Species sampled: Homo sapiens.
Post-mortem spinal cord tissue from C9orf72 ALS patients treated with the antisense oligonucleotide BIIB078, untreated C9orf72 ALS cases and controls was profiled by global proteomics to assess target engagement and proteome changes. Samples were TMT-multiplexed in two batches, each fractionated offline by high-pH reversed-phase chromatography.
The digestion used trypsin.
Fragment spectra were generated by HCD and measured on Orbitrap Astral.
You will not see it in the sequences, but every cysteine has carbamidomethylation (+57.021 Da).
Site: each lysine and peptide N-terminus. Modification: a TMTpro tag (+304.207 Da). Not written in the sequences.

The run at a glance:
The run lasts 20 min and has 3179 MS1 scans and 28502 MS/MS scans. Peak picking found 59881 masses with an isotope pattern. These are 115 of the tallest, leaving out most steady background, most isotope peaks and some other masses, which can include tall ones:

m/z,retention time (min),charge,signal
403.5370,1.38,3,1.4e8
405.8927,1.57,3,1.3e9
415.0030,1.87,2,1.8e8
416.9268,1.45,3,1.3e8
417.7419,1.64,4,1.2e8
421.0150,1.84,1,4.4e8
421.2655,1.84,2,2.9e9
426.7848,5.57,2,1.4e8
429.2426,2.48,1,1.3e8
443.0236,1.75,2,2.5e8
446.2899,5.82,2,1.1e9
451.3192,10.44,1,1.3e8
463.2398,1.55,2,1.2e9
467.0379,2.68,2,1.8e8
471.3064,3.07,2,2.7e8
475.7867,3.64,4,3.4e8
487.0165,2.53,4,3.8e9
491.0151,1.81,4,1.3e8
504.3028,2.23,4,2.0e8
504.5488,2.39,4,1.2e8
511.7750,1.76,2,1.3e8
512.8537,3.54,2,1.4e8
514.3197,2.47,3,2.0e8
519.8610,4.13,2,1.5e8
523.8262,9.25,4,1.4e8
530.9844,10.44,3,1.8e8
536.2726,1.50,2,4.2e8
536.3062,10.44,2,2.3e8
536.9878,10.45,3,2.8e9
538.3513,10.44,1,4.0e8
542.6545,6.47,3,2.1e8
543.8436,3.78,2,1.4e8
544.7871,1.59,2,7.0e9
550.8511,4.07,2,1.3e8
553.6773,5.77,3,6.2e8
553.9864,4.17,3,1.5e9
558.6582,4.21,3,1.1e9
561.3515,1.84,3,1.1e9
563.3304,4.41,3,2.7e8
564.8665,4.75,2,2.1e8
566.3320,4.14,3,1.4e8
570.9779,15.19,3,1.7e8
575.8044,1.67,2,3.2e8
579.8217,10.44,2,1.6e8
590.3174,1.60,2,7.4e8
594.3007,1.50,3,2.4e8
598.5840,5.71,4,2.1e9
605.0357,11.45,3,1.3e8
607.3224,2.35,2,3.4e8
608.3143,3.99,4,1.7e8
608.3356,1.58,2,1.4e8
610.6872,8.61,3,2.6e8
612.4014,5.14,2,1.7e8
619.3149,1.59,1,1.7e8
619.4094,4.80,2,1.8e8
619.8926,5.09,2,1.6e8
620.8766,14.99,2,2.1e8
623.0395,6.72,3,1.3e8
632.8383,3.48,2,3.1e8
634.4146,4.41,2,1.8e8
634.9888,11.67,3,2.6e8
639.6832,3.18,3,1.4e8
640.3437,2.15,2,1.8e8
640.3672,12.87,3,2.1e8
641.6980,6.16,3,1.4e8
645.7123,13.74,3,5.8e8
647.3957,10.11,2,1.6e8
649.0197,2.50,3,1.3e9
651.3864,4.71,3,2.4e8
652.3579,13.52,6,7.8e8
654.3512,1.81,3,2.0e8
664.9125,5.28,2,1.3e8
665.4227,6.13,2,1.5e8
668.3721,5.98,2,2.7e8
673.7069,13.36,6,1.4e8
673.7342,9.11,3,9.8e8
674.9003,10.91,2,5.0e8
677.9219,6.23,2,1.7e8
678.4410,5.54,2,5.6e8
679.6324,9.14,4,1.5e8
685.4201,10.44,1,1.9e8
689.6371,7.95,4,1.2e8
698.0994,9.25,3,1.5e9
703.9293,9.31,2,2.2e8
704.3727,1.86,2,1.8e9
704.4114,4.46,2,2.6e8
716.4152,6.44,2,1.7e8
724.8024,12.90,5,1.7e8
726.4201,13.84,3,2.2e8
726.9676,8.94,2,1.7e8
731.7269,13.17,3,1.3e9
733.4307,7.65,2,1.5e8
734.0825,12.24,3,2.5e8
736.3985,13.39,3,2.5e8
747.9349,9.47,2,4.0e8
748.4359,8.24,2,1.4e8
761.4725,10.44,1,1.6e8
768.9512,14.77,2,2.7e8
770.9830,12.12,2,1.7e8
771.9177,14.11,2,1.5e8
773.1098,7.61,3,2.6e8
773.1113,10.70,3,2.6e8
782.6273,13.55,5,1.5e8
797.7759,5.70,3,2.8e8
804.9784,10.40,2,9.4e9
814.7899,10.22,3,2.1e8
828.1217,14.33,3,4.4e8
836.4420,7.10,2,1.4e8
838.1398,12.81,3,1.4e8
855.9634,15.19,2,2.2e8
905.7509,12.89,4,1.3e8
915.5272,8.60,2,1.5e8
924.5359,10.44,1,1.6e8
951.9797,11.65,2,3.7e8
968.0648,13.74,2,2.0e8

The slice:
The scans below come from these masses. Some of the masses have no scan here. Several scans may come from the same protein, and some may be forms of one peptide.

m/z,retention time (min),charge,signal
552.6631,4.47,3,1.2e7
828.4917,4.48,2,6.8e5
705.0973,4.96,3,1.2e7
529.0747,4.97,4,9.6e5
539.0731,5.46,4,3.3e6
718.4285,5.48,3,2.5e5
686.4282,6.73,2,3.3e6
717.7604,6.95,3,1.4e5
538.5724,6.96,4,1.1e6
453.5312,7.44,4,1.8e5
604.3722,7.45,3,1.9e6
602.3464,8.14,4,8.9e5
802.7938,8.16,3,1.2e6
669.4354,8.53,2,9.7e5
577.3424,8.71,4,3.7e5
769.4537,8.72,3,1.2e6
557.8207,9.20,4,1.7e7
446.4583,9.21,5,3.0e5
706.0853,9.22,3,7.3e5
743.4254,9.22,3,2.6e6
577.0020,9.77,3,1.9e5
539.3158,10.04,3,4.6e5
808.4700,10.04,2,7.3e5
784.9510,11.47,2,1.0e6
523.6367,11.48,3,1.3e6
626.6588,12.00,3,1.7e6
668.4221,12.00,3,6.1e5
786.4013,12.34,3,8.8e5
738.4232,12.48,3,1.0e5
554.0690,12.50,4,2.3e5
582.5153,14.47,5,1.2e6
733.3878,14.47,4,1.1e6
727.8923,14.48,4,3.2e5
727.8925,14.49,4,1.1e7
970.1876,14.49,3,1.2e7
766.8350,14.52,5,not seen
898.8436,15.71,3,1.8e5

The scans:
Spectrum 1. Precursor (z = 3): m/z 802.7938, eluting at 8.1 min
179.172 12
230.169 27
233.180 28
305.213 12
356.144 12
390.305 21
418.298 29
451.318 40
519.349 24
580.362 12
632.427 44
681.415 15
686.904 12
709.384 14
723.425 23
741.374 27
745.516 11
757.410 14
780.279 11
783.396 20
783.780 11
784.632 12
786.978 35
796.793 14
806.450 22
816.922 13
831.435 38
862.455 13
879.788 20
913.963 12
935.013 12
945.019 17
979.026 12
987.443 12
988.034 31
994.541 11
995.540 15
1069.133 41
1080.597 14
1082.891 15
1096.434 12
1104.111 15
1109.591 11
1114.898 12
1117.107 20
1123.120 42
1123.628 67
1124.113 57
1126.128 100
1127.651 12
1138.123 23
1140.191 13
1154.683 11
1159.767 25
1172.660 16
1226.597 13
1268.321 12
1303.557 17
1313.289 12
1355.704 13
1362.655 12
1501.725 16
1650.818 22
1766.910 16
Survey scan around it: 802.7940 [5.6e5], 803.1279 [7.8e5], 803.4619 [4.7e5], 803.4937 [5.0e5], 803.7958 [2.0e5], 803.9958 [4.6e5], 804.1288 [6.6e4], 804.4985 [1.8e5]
Peptide call: LTLLTCQVRPNPEEK - confident
From: Arf-GAP with SH3 domain, ANK repeat and PH domain-containing protein 3 (ASAP3, Q8TDY4)
Peak annotations: 305.213 = whole tag, 390.305 = a1, 418.298 = b1, 451.318 = y1, 519.349 = b2, 580.362 = y2, 632.427 = b3, 686.904 = b9-NH3²⁺, 745.516 = b4, 796.793 = precursor-H2O³⁺, 806.450 = y4, 831.435 = y11²⁺

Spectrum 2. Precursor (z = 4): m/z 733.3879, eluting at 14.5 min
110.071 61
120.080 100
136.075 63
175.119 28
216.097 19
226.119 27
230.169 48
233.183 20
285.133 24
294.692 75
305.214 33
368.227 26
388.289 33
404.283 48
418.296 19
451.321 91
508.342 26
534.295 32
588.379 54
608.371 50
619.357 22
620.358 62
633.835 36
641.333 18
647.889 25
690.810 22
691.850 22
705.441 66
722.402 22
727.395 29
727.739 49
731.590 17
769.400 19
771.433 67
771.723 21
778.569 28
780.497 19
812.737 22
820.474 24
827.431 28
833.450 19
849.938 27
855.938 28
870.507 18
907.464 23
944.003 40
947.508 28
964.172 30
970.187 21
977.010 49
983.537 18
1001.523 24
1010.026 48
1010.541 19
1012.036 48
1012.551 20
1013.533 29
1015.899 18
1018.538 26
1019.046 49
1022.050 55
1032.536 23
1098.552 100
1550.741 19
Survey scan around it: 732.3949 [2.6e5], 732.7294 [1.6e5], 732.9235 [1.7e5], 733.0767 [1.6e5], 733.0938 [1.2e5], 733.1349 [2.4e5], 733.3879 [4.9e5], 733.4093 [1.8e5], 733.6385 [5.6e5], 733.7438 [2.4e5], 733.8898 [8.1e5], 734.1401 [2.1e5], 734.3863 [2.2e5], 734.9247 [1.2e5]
Peptide call: VGFYVNTFQSIAGLEENFHK plus a sodium ion in place of a proton (+21.982 Da), site not determined - tentative
From: Myc box-dependent-interacting protein 1 (BIN1, O00499), if the peptide is right
Peak annotations: 110.071 = imm(H), 120.080 = imm(F), 136.075 = imm(Y), 294.692 = y2²⁺, 305.214 = whole tag, 368.227 = y3²⁺, 404.283 = b1, 451.321 = y1, 588.379 = y2, 608.371 = b3, 641.333 = y8-H2O²⁺, 771.433 = b4, 849.938 = y12²⁺, 870.507 = b5

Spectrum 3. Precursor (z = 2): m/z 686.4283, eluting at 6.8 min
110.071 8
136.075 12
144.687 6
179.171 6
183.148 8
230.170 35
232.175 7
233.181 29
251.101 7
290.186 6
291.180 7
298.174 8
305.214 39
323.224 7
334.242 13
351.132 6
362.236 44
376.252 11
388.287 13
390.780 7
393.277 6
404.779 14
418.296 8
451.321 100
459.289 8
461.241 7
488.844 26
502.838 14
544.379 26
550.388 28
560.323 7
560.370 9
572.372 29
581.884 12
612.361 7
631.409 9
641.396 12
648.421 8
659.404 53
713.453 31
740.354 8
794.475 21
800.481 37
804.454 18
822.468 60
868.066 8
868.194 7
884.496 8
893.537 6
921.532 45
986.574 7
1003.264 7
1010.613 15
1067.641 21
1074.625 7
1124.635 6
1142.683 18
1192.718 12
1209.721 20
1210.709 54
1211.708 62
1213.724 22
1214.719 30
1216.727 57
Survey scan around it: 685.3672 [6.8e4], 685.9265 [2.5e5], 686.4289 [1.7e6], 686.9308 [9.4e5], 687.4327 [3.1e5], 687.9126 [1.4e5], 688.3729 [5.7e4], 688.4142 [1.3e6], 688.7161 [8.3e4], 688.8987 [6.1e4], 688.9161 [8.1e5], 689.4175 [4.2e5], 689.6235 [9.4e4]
Peptide call: GPLSYVK - confident
From: Lathosterol oxidase (SC5D, O75845)
Peak annotations: 136.075 = imm(Y), 251.101 = int SY, 298.174 = int PLS, 305.214 = whole tag, 334.242 = a1, 362.236 = b1, 451.321 = y1, 459.289 = b2, 461.241 = int PLSY, 544.379 = a3, 550.388 = y2, 572.372 = b3, 631.409 = a4, 641.396 = b4-H2O, 659.404 = b4, 713.453 = y3, 794.475 = a5, 800.481 = y4, 804.454 = b5-H2O, 822.468 = b5, 893.537 = a6, 921.532 = b6, 1010.613 = y6

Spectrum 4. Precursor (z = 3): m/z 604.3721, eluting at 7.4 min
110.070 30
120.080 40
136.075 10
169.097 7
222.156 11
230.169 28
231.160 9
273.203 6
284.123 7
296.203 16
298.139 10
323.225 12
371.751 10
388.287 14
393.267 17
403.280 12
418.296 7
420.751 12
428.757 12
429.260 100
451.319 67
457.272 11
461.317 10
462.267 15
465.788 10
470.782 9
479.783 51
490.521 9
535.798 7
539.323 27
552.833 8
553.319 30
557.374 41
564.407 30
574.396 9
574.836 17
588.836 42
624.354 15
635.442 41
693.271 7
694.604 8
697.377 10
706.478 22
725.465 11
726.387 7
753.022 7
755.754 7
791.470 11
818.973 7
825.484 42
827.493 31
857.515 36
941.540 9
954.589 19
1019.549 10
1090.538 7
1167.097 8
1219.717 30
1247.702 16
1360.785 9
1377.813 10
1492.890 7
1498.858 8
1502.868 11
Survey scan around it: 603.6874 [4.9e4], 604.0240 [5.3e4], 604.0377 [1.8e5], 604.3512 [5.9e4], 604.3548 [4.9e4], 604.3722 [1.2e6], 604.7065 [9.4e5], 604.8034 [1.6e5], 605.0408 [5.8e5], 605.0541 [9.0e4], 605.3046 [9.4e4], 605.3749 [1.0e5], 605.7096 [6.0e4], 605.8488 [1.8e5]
Peptide call: RIPADTFAALK - confident
From: Ras GTPase-activating-like protein IQGAP1 (IQGAP1, P46940)
Peak annotations: 120.080 = imm(F), 169.097 = int PA, 231.160 = b1²⁺, 284.123 = int PAD, 371.751 = b4²⁺, 420.751 = b5-NH3²⁺, 429.260 = b5²⁺, 451.319 = y1, 461.317 = b1, 470.782 = b6-H2O²⁺, 479.783 = b6²⁺, 553.319 = b7²⁺, 557.374 = b2-NH3, 564.407 = y2, 574.396 = b2, 588.836 = b8²⁺, 624.354 = b9²⁺, 635.442 = y3, 706.478 = y4, 725.465 = b4-NH3, 857.515 = b5, 941.540 = b6-NH3, 954.589 = y6, 1247.702 = b9, 1360.785 = b10

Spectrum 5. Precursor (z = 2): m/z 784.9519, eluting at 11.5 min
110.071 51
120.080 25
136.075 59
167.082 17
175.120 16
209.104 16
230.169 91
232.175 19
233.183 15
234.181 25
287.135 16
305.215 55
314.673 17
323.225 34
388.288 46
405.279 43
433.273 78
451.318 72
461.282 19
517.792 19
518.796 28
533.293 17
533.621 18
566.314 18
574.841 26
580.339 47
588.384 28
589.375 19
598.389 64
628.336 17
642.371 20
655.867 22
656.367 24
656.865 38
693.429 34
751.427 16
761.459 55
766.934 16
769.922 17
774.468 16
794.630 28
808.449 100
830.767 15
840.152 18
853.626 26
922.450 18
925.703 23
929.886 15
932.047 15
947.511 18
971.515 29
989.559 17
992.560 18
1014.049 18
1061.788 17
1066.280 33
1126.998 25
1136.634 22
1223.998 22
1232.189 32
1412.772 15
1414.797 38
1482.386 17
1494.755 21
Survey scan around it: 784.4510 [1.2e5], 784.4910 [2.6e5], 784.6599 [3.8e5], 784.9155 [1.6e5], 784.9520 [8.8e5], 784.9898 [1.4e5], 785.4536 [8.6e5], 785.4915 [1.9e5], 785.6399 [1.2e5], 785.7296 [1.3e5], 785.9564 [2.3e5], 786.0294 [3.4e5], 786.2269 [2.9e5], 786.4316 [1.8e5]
Peptide call: QFLDYFK - confident
From: Ubiquitin-like modifier-activating enzyme 1 (UBA1, P22314)
Peak annotations: 120.080 = imm(F), 136.075 = imm(Y), 305.215 = whole tag, 405.279 = a1, 433.273 = b1, 451.318 = y1, 580.339 = b2, 598.389 = y2, 693.429 = b3, 761.459 = y3, 808.449 = b4, 971.515 = b5, 989.559 = y5, 1136.634 = y6

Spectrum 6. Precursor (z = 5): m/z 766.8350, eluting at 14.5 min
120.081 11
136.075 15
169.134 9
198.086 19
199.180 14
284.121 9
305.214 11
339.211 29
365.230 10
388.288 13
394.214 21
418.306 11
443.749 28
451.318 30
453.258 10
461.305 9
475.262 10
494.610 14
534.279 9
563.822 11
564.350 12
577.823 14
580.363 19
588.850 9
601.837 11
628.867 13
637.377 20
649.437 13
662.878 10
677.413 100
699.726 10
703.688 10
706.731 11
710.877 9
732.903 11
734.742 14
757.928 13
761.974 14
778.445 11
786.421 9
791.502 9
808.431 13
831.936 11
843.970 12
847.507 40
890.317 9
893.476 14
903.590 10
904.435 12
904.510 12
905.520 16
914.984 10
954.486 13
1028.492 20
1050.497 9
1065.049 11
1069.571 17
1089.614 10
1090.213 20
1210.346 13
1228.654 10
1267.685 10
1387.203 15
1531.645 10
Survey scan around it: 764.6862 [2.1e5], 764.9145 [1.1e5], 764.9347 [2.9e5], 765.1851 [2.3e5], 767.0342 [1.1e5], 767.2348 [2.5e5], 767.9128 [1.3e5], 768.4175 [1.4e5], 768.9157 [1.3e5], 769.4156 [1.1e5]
Peptide call: AVDQSVLLMKPDAELSASSVYNLLPEK - tentative
From: Alpha-2-macroglobulin (A2M, P01023), if the peptide is right
Peak annotations: 136.075 = imm(Y), 305.214 = whole tag, 339.211 = y3²⁺, 451.318 = y1, 580.363 = y2, 677.413 = y3, 847.507 = b10²⁺, 903.590 = y5, 904.510 = b6, 1267.685 = b19-NH3²⁺

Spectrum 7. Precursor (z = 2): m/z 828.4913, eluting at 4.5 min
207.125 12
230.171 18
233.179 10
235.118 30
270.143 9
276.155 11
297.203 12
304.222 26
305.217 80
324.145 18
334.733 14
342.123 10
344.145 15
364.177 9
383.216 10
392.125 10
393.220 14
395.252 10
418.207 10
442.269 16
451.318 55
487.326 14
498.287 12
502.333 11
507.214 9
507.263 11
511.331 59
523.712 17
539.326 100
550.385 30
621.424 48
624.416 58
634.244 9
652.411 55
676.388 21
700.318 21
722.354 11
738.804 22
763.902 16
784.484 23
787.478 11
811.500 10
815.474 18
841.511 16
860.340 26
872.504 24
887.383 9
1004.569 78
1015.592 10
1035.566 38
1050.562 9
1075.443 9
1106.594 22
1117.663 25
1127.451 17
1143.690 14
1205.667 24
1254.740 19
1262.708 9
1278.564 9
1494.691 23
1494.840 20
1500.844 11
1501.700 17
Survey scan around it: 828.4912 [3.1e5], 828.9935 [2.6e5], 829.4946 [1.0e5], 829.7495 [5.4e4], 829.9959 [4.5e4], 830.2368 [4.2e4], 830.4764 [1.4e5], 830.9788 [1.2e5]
Peptide call: PHIYGYAVK - confident
From: Thiol S-methyltransferase TMT1A (TMT1A, Q9H8H3)
Peak annotations: 305.217 = whole tag, 451.318 = y1, 511.331 = a2, 539.326 = b2, 550.385 = y2, 621.424 = y3, 624.416 = a3, 652.411 = b3, 784.484 = y4, 787.478 = a4, 815.474 = b4, 841.511 = y5, 872.504 = b5, 1004.569 = y6, 1035.566 = b6, 1106.594 = b7, 1117.663 = y7, 1205.667 = b8, 1254.740 = y8

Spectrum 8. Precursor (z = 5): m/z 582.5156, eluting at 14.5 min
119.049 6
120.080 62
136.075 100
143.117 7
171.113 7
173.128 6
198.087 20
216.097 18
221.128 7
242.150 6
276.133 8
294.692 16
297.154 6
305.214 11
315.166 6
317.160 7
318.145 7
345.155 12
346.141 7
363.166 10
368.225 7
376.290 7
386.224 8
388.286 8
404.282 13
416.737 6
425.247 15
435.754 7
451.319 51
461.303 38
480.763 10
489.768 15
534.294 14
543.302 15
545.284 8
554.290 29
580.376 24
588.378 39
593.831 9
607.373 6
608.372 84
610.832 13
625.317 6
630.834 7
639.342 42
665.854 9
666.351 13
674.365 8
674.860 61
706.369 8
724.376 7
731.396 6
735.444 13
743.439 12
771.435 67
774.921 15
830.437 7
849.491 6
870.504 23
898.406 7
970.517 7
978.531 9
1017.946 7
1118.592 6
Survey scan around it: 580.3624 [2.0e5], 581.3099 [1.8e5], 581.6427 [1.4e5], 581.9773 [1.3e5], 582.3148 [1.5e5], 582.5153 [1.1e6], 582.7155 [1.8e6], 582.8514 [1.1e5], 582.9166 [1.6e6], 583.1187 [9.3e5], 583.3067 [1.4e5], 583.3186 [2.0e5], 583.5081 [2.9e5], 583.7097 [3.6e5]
Peptide call: VGFYVNTFQSIAGLEENFHK - confident
From: Myc box-dependent-interacting protein 1 (BIN1, O00499)
Peak annotations: 120.080 = imm(F), 136.075 = imm(Y), 143.117 = int GL-CO, 171.113 = int GL, 198.087 = int NT-H2O, 216.097 = int NT, 242.150 = int IAG, 276.133 = int FQ, 294.692 = y2²⁺, 297.154 = int VNT-H2O, 305.214 = whole tag, 315.166 = int VNT, 345.155 = int NTF-H2O, 363.166 = int NTF, 368.225 = y3²⁺, 376.290 = a1, 404.282 = b1, 416.737 = y4-NH3²⁺, 425.247 = y4²⁺, 451.319 = y1, 461.303 = b2, 480.763 = y5-H2O²⁺, 489.768 = y5²⁺, 545.284 = y6-H2O²⁺, 554.290 = y6²⁺, 580.376 = a3, 588.378 = y2, 608.372 = b3, 610.832 = y7²⁺, 630.834 = y8-NH3²⁺, 639.342 = y8²⁺, 665.854 = y9-H2O²⁺, 666.351 = y9-NH3²⁺, 674.860 = y9²⁺, 731.396 = y10²⁺, 735.444 = y3, 743.439 = a4, 771.435 = b4, 774.921 = y11²⁺, 830.437 = y12-NH3²⁺, 849.491 = y4, 870.504 = b5, 978.531 = y5

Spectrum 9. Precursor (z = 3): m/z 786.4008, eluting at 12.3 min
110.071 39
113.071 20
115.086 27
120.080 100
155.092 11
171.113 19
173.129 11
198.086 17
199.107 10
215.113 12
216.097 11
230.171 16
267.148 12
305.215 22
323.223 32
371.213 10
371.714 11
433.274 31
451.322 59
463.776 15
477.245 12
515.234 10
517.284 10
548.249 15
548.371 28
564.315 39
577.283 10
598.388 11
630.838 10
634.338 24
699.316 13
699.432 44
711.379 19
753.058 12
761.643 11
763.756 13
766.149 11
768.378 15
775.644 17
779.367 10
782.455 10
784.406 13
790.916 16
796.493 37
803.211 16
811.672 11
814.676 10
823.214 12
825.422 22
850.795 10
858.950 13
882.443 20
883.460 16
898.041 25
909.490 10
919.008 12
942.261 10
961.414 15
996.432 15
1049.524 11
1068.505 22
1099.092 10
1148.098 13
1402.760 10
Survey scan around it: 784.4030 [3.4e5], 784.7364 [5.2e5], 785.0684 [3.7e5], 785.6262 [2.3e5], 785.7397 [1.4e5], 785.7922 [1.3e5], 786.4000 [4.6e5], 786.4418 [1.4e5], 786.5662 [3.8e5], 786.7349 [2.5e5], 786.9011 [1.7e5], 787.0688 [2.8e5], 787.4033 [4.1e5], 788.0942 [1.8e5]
Peptide call: QMFGNADMNTFPTFK - confident
From: ATP synthase peripheral stalk subunit F6, mitochondrial (ATP5PF, P18859)
Peak annotations: 120.080 = imm(F), 305.215 = whole tag, 433.274 = b1, 451.322 = y1, 463.776 = y5-NH3²⁺, 564.315 = b2, 598.388 = y2, 699.432 = y3, 711.379 = b3, 796.493 = y4, 882.443 = b5, 1068.505 = b7

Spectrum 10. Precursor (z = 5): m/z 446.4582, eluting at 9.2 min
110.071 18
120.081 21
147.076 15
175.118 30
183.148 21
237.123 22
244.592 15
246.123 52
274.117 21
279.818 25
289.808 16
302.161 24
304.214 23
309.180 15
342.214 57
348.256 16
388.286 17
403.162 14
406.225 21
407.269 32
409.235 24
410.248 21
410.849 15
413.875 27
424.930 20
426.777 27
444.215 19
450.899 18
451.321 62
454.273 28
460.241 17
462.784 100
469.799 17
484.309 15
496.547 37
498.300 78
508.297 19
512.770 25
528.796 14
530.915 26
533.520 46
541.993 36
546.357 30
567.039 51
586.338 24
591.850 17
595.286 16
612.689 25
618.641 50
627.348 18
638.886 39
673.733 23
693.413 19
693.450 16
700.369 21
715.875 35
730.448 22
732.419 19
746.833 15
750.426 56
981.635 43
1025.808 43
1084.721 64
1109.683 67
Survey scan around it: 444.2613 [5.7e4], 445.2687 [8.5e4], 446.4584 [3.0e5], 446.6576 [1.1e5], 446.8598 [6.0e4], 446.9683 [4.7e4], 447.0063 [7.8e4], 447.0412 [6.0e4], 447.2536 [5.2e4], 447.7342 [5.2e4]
Peptide call: LQHIQAPLSWELVRPH - tentative
From: Thiol S-methyltransferase TMT1A (TMT1A, Q9H8H3), if the peptide is right
Peak annotations: 110.071 = imm(H), 342.214 = b3²⁺, 403.162 = int SWE, 409.235 = y3, 454.273 = b5-NH3²⁺, 460.241 = y7-NH3²⁺, 462.784 = b5²⁺, 498.300 = b6²⁺, 508.297 = y4, 546.357 = b2, 732.419 = y6-H2O, 750.426 = y6

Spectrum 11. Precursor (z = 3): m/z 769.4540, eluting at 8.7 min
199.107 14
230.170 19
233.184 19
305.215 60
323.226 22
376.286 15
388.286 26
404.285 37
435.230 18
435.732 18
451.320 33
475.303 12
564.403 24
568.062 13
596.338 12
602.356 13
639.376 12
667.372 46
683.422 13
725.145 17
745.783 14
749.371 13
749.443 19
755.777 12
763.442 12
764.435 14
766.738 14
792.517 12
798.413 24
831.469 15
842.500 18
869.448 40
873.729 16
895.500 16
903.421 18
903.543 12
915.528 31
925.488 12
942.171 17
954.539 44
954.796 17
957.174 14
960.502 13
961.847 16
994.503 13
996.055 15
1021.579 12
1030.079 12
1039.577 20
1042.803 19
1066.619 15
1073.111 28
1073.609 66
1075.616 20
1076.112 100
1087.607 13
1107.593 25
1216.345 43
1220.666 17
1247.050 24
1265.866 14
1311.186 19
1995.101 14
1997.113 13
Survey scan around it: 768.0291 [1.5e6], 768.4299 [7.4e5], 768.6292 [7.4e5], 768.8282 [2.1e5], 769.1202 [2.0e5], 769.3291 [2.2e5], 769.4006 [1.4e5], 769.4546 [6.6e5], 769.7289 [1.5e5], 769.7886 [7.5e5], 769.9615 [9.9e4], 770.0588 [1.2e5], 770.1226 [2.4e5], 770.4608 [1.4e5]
Peptide call: VLQAGSSRPWQEVLK - confident
From: Angiotensin-converting enzyme (ACE, P12821)
Peak annotations: 305.215 = whole tag, 376.286 = a1, 404.285 = b1, 451.320 = y1, 564.403 = y2, 602.356 = y7²⁺, 792.517 = y4, 831.469 = y12²⁺, 842.500 = b6-H2O, 895.500 = y13²⁺, 903.543 = y5-NH3

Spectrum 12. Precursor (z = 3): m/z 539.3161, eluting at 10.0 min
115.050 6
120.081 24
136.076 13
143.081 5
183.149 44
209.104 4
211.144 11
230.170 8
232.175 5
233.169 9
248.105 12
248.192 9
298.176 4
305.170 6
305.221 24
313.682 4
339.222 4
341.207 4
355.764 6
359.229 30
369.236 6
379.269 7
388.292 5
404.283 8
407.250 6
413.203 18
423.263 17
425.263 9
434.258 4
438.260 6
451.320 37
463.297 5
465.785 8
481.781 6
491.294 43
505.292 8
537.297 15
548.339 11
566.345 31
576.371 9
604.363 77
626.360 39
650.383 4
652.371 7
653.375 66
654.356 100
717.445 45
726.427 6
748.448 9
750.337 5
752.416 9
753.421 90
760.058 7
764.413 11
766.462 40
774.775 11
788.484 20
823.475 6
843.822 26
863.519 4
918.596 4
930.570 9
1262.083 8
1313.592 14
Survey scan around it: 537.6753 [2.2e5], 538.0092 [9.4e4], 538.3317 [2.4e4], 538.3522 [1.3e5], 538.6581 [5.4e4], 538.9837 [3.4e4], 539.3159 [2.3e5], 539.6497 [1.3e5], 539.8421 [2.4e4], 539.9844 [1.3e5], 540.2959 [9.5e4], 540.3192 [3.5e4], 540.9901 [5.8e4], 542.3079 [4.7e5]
Peptide call: WYVPLSDK - confident
From: AP-1 complex subunit sigma-2 (AP1S2, P56377)
Peak annotations: 136.076 = imm(Y), 183.149 = int PL-CO, 211.144 = int PL, 298.176 = int PLS, 413.203 = int PLSD, 451.320 = y1, 463.297 = a1, 491.294 = b1, 548.339 = y2-H2O, 566.345 = y2, 626.360 = a2, 653.375 = y3, 654.356 = b2, 748.448 = y4-H2O, 753.421 = b3, 766.462 = y4, 863.519 = y5

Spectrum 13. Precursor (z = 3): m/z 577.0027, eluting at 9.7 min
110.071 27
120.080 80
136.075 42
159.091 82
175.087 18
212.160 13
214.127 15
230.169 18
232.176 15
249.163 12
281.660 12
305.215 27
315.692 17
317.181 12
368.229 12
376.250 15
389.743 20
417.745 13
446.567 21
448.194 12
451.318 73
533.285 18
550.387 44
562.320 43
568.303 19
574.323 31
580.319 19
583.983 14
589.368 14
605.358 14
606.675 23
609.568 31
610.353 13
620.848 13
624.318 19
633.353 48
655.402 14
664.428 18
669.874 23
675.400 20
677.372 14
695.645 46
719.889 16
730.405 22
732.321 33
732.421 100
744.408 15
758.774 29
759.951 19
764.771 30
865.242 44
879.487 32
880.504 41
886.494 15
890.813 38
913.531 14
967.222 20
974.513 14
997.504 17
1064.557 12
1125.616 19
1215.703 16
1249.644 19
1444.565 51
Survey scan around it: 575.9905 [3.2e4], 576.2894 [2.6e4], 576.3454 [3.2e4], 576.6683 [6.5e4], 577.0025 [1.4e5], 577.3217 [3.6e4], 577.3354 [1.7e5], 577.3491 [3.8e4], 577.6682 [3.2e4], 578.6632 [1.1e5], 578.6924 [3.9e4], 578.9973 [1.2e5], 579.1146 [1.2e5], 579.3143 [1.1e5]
Peptide call: EGAAVFWNVK - confident
From: Required for meiotic nuclear division protein 1 homolog (RMND1, Q9NWS8)
Peak annotations: 120.080 = imm(F), 159.091 = imm(W), 305.215 = whole tag, 448.194 = int FWN, 451.318 = y1, 550.387 = y2, 562.320 = b3, 605.358 = a4, 633.353 = b4, 664.428 = y3, 732.421 = b5, 879.487 = b6

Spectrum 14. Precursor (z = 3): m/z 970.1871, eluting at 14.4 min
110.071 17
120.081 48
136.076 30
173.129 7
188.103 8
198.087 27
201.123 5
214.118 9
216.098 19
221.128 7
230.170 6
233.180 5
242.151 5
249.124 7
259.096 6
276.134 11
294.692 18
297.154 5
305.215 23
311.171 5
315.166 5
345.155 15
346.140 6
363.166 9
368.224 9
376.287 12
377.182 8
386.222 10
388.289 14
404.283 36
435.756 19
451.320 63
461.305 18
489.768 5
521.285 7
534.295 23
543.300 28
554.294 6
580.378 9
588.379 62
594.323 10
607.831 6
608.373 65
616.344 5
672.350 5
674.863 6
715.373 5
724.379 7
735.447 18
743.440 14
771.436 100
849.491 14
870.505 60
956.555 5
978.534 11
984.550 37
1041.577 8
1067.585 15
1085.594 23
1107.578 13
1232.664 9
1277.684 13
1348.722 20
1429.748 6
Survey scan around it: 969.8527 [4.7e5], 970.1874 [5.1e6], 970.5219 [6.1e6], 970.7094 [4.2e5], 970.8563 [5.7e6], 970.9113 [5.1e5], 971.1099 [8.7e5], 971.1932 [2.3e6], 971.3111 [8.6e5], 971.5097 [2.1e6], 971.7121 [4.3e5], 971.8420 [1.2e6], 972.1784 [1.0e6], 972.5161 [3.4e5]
The same neutral mass as scan 8, at another charge and at about the same time. Recurring here: that scan's y2²⁺, y3, y3²⁺, y4, y5, y5²⁺, y6²⁺ and y9²⁺.
Peptide call: VGFYVNTFQSIAGLEENFHK - confident
From: Myc box-dependent-interacting protein 1 (BIN1, O00499)
Peak annotations: 110.071 = imm(H), 120.081 = imm(F), 136.076 = imm(Y), 173.129 = int SI-CO, 188.103 = int NT-CO, 198.087 = int NT-H2O, 201.123 = int SI, 214.118 = int VN, 216.098 = int NT, 221.128 = int TF-CO, 242.151 = int IAG, 249.124 = int TF, 276.134 = int FQ, 294.692 = y2²⁺, 297.154 = int VNT-H2O, 305.215 = whole tag, 315.166 = int VNT, 345.155 = int NTF-H2O, 363.166 = int NTF, 368.224 = y3²⁺, 376.287 = a1, 377.182 = int YVN, 404.283 = b1, 451.320 = y1, 461.305 = b2, 489.768 = y5²⁺, 554.294 = y6²⁺, 580.378 = a3, 588.379 = y2, 608.373 = b3, 674.863 = y9²⁺, 735.447 = y3, 743.440 = a4, 771.436 = b4, 849.491 = y4, 870.505 = b5, 956.555 = a6, 978.534 = y5, 984.550 = b6, 1067.585 = b7-H2O, 1085.594 = b7, 1107.578 = y6, 1232.664 = b8, 1277.684 = y8, 1348.722 = y9, 1429.748 = b10-H2O

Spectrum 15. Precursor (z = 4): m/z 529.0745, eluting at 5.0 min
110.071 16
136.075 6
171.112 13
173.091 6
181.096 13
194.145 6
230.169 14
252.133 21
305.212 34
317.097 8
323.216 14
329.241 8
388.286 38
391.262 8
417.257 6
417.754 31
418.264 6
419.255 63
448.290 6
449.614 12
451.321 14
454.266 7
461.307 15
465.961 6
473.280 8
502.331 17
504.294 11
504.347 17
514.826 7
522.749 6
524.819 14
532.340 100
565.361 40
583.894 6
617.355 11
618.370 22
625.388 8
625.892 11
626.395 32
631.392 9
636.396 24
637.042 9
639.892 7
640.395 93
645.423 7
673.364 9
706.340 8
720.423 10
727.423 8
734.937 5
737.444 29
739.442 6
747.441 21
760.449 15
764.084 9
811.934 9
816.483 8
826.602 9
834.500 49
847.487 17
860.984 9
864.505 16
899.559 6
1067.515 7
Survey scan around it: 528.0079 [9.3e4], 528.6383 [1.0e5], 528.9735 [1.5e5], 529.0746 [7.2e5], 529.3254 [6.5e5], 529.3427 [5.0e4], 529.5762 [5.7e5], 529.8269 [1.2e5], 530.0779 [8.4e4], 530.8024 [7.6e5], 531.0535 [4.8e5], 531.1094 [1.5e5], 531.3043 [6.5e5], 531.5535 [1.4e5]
Peptide call: NILDSKPTANK - confident
From: Coronin-1C (CORO1C, Q9ULV4)
Peak annotations: 173.091 = int TA, 305.212 = whole tag, 391.262 = a1, 417.754 = y5²⁺, 419.255 = b1, 451.321 = y1, 504.347 = a2, 524.819 = precursor-NH3⁴⁺, 532.340 = b2, 565.361 = y2, 625.388 = y6-NH3²⁺, 625.892 = y6-NH3²⁺+i, 631.392 = b6-H2O²⁺, 636.396 = y3, 640.395 = b6²⁺, 645.423 = b3, 720.423 = y4-NH3, 734.937 = y8²⁺, 737.444 = y4, 739.442 = b8²⁺, 760.449 = b4, 816.483 = y5-H2O, 834.500 = y5, 847.487 = b5

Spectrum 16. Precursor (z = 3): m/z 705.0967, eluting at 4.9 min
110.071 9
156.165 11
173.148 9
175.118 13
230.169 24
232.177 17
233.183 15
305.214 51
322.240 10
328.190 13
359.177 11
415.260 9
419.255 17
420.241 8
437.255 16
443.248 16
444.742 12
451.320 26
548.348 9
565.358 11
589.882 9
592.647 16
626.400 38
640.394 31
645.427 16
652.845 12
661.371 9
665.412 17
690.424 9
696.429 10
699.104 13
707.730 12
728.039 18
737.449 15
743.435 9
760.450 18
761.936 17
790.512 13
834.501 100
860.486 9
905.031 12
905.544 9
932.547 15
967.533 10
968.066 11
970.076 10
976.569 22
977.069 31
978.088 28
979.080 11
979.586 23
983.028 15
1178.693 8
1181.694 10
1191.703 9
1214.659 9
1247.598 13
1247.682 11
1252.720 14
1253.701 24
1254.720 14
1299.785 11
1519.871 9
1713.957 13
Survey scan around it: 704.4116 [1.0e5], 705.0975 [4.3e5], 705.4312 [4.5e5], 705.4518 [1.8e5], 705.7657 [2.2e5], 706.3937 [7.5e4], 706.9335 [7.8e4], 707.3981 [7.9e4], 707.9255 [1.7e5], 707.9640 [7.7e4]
Same neutral mass as scan 15, in a different charge state and at about the same time. The peaks in common include that scan's b1, b3, b4, b6²⁺, y1, y2, y4 and y5.
Peptide call: NILDSKPTANK - confident
From: Coronin-1C (CORO1C, Q9ULV4)
Peak annotations: 305.214 = whole tag, 419.255 = b1, 451.320 = y1, 565.358 = y2, 640.394 = b6²⁺, 645.427 = b3, 699.104 = precursor-H2O³⁺, 737.449 = y4, 743.435 = b4-NH3, 760.450 = b4, 834.501 = y5

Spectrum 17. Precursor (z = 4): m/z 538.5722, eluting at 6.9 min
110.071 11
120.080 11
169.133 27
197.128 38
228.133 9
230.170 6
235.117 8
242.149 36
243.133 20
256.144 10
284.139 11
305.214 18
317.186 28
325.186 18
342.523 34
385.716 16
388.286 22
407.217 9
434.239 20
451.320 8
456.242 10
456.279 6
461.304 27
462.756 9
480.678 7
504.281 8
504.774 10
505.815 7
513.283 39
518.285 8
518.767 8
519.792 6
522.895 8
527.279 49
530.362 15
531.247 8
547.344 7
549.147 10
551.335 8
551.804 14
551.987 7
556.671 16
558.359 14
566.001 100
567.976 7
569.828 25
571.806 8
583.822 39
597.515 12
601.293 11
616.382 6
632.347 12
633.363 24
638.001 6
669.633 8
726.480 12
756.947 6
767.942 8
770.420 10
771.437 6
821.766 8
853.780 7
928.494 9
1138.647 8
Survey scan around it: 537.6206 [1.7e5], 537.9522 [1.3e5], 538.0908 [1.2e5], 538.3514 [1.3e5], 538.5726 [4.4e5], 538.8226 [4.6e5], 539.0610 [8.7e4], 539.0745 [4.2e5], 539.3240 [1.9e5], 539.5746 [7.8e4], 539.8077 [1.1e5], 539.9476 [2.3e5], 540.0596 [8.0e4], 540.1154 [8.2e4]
Peptide call: RGDHPWIPKPVQI - confident
From: Microtubule-associated protein 6 (MAP6, Q96JE9)
Peak annotations: 110.071 = imm(H), 242.149 = y2-H2O, 243.133 = y2-NH3, 305.214 = whole tag, 317.186 = b3²⁺, 325.186 = int PVQ, 385.716 = b4²⁺, 434.239 = b5²⁺, 456.279 = y4, 518.767 = b6-NH3²⁺, 527.279 = b6²⁺, 566.001 = b9³⁺, 583.822 = b7²⁺, 632.347 = b8²⁺, 633.363 = b3, 726.480 = int PKPV, 770.420 = b4

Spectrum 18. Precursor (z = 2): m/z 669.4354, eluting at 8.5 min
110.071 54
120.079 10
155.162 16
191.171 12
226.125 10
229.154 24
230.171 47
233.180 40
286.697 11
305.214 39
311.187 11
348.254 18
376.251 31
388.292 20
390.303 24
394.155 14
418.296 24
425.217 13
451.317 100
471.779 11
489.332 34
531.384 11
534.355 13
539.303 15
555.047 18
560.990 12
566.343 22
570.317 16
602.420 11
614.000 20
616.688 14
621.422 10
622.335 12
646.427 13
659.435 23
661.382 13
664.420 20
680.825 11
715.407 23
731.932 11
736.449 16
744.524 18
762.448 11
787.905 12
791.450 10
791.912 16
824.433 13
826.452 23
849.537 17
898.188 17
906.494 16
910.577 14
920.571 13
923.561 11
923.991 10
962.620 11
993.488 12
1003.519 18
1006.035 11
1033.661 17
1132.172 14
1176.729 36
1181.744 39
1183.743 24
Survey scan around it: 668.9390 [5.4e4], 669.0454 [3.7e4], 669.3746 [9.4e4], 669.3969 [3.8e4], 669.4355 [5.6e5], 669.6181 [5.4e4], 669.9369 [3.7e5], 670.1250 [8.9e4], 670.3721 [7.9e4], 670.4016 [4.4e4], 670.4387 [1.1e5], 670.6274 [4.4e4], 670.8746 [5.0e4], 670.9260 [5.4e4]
Peptide call: ALLGLDK - confident
From: Rab11 family-interacting protein 1 (RAB11FIP1, Q6WKZ4)
Peak annotations: 305.214 = whole tag, 348.254 = a1, 376.251 = b1, 451.317 = y1, 489.332 = b2, 566.343 = y2, 602.420 = b3, 659.435 = b4, 736.449 = y4, 849.537 = y5, 962.620 = y6

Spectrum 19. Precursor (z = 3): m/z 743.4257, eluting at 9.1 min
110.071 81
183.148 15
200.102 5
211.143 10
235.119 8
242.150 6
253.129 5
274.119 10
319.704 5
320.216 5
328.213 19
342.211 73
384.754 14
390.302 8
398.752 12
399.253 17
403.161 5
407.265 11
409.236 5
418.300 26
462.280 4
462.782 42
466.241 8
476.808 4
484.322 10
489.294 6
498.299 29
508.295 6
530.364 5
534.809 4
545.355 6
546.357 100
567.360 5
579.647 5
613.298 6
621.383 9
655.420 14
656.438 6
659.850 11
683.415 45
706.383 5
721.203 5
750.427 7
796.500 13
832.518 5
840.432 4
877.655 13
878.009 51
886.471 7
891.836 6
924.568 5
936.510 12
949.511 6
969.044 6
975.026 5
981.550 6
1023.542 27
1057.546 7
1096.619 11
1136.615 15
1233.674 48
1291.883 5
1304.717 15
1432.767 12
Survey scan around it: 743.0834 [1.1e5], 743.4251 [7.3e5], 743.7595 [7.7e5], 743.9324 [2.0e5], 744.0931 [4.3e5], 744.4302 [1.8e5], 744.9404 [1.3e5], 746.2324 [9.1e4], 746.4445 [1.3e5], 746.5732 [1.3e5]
Peptide call: LQHIQAPLSWELVRPH - confident
From: Thiol S-methyltransferase TMT1A (TMT1A, Q9H8H3)
Peak annotations: 110.071 = imm(H), 183.148 = int PL-CO, 200.102 = int QA, 211.143 = int PL, 235.119 = y2-H2O, 242.150 = int IQ, 253.129 = y2, 274.119 = int SW, 342.211 = b3²⁺, 390.302 = a1, 398.752 = b4²⁺, 403.161 = int SWE, 409.236 = y3, 418.300 = b1, 462.782 = b5²⁺, 489.294 = b6-H2O²⁺, 498.299 = b6²⁺, 508.295 = y4, 546.357 = b2, 613.298 = int PLSWE, 621.383 = y5, 655.420 = a3, 683.415 = b3, 750.427 = y6, 796.500 = b4, 924.568 = b5, 936.510 = y7, 1023.542 = y8, 1136.615 = y9, 1233.674 = y10, 1304.717 = y11, 1432.767 = y12

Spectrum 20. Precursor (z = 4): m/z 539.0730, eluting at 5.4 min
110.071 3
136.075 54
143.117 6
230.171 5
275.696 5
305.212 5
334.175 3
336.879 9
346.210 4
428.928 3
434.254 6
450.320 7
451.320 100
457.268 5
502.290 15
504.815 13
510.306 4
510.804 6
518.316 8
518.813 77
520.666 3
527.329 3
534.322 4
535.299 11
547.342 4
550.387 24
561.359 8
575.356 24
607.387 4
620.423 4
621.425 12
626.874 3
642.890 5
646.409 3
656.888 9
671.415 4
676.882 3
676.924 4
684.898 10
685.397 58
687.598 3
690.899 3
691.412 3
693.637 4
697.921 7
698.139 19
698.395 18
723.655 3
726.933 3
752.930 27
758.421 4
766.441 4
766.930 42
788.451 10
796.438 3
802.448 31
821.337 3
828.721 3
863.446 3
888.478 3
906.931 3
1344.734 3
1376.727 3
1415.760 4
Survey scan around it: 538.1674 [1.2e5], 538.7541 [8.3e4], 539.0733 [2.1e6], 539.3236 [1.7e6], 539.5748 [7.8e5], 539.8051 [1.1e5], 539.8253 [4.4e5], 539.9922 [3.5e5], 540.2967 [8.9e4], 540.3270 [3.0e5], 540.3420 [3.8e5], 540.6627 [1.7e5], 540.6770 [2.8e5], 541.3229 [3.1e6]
Against scan 7, the neutral mass is about 497.29 Da heavier. Recurring here: that scan's y1, y2 and y3.
Peptide call: ELVRPHIYGYAVK - confident
From: Thiol S-methyltransferase TMT1A (TMT1A, Q9H8H3)
Peak annotations: 110.071 = imm(H), 136.075 = imm(Y), 275.696 = y2²⁺, 305.212 = whole tag, 334.175 = int IYG, 346.210 = b6³⁺, 434.254 = b1, 451.320 = y1, 457.268 = b9³⁺, 510.306 = b6-NH3²⁺, 518.813 = b6²⁺, 535.299 = b11³⁺, 547.342 = b2, 550.387 = y2, 575.356 = b7²⁺, 621.425 = y3, 646.409 = b3, 656.888 = b8²⁺, 676.882 = b9-NH3²⁺, 685.397 = b9²⁺, 758.421 = b10-NH3²⁺, 766.930 = b10²⁺, 802.448 = b11²⁺

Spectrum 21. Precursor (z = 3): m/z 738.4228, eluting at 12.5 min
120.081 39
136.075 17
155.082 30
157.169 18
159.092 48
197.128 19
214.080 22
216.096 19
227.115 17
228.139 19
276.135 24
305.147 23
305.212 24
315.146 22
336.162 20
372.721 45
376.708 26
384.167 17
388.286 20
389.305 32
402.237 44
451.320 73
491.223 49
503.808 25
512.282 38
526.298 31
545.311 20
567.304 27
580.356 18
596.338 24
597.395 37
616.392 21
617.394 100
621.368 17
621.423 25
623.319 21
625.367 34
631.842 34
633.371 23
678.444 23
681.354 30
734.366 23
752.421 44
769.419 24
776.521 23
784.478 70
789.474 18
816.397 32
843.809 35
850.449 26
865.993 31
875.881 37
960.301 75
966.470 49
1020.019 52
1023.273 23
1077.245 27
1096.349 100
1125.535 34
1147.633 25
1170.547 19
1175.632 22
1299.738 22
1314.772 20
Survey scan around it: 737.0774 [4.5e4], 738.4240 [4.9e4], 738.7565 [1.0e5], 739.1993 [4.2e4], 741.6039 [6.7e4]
Peptide call: IAQWQSFQLEGGLK - fairly confident
From: Alpha-2-macroglobulin (A2M, P01023)
Peak annotations: 120.081 = imm(F), 159.092 = imm(W), 305.212 = whole tag, 451.320 = y1, 617.394 = b3, 621.423 = y3, 678.444 = y4, 789.474 = y5-H2O, 1147.633 = b7-H2O

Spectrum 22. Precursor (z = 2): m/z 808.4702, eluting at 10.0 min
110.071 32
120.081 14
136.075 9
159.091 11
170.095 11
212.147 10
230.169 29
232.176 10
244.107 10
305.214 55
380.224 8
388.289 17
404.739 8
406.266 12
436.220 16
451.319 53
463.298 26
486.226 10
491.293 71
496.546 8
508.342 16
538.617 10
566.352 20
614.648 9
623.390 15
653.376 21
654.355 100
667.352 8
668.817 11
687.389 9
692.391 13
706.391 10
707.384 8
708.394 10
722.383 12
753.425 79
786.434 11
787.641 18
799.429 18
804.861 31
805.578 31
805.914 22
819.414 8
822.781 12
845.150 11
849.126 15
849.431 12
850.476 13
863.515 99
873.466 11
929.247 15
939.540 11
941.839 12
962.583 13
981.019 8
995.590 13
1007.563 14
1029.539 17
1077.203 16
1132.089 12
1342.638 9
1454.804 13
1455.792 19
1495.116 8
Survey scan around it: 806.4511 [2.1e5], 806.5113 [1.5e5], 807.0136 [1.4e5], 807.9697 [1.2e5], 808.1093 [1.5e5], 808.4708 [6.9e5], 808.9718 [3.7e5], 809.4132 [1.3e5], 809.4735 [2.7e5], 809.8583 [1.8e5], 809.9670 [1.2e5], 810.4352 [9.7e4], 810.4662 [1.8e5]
Same neutral mass as scan 12, in a different charge state and at about the same time. Shared peaks include scan 12's b1, b2, b3, y1, y3 and y5.
Peptide call: WYVPLSDK - confident
From: AP-1 complex subunit sigma-2 (AP1S2, P56377)
Peak annotations: 136.075 = imm(Y), 159.091 = imm(W), 305.214 = whole tag, 451.319 = y1, 463.298 = a1, 491.293 = b1, 653.376 = y3, 654.355 = b2, 753.425 = b3, 850.476 = b4, 863.515 = y5, 962.583 = y6

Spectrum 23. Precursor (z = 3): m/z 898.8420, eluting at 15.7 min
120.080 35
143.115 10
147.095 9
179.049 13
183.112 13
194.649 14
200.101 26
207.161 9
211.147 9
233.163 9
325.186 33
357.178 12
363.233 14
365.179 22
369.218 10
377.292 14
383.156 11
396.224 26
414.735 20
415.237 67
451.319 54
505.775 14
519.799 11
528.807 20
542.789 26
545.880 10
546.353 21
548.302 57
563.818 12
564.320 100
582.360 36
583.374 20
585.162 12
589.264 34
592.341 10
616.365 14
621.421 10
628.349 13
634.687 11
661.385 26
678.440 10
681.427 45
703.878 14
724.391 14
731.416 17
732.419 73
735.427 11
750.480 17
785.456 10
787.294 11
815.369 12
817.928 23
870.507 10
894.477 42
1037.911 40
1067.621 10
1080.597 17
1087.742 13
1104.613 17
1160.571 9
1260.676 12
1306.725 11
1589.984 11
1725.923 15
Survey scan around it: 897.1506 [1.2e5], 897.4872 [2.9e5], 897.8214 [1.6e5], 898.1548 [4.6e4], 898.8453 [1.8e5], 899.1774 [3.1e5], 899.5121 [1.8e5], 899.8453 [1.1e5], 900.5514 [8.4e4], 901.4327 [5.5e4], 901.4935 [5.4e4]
Peptide call: AGDLAPINAFIGGLAAQEVMK - fairly confident
From: Ubiquitin-like modifier-activating enzyme 1 (UBA1, P22314)
Peak annotations: 120.080 = imm(F), 325.186 = int PIN, 357.178 = int QEV, 396.224 = int APIN, 451.319 = y1, 548.302 = b3, 582.360 = y2, 661.385 = b4, 681.427 = y3, 732.419 = b5, 1080.597 = y7

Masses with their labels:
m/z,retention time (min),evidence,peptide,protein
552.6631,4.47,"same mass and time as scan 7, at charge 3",PHIYGYAVK,TMT1A
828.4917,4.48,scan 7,PHIYGYAVK,TMT1A
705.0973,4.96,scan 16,NILDSKPTANK,CORO1C
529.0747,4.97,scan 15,NILDSKPTANK,CORO1C
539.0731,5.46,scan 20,ELVRPHIYGYAVK,TMT1A
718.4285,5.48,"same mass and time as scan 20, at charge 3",ELVRPHIYGYAVK,TMT1A
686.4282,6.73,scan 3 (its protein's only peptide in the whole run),GPLSYVK,SC5D (rests on one peptide)
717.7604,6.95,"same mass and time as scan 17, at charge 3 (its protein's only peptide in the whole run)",RGDHPWIPKPVQI,MAP6 (rests on one peptide)
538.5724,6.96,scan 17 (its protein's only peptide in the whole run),RGDHPWIPKPVQI,MAP6 (rests on one peptide)
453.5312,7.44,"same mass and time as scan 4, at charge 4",RIPADTFAALK,IQGAP1
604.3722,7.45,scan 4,RIPADTFAALK,IQGAP1
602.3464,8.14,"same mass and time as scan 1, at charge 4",LTLLTCQVRPNPEEK,ASAP3
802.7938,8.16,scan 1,LTLLTCQVRPNPEEK,ASAP3
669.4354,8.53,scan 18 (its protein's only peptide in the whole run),ALLGLDK,RAB11FIP1 (rests on one peptide)
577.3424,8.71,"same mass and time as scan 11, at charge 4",VLQAGSSRPWQEVLK,ACE
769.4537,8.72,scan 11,VLQAGSSRPWQEVLK,ACE
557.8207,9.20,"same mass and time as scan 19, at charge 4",LQHIQAPLSWELVRPH,TMT1A
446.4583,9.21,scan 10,LQHIQAPLSWELVRPH (uncertain),"TMT1A, if the peptide is right"
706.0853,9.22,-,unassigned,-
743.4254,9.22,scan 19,LQHIQAPLSWELVRPH,TMT1A
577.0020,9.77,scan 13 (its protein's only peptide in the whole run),EGAAVFWNVK,RMND1 (rests on one peptide)
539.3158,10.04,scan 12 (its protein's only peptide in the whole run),WYVPLSDK,AP1S2 (rests on one peptide)
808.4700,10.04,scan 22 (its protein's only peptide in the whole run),WYVPLSDK,AP1S2 (rests on one peptide)
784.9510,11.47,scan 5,QFLDYFK,UBA1
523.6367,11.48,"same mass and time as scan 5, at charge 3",QFLDYFK,UBA1
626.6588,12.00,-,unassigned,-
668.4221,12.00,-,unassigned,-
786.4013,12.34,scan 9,QMFGNADMNTFPTFK,ATP5PF
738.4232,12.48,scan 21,IAQWQSFQLEGGLK,A2M
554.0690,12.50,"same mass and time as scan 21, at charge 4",IAQWQSFQLEGGLK,A2M
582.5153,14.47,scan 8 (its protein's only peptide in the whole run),VGFYVNTFQSIAGLEENFHK,BIN1 (rests on one peptide)
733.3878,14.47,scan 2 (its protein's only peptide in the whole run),"VGFYVNTFQSIAGLEENFHK, carrying a sodium ion in place of a proton (+21.982 Da) at an undetermined site (only a guess)","BIN1, if the peptide is right (rests on one peptide)"
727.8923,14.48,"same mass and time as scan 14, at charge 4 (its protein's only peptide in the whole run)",VGFYVNTFQSIAGLEENFHK,BIN1 (rests on one peptide)
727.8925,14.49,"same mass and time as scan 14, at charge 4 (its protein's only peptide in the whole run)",VGFYVNTFQSIAGLEENFHK,BIN1 (rests on one peptide)
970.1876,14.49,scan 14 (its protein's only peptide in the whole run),VGFYVNTFQSIAGLEENFHK,BIN1 (rests on one peptide)
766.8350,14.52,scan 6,AVDQSVLLMKPDAELSASSVYNLLPEK (uncertain),"A2M, if the peptide is right"
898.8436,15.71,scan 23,AGDLAPINAFIGGLAAQEVMK,UBA1

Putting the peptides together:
- Scans 5 and 23: 2 peptides of Ubiquitin-like modifier-activating enzyme 1 (UBA1, P22314). These scans cover residues 391-411 and 974-980 of its 1058 residues.
- Scans 7, 19 and 20: 3 peptides of Thiol S-methyltransferase TMT1A (TMT1A, Q9H8H3). These scans cover residues 222-244 of its 244 residues. Scan 10 may belong here too.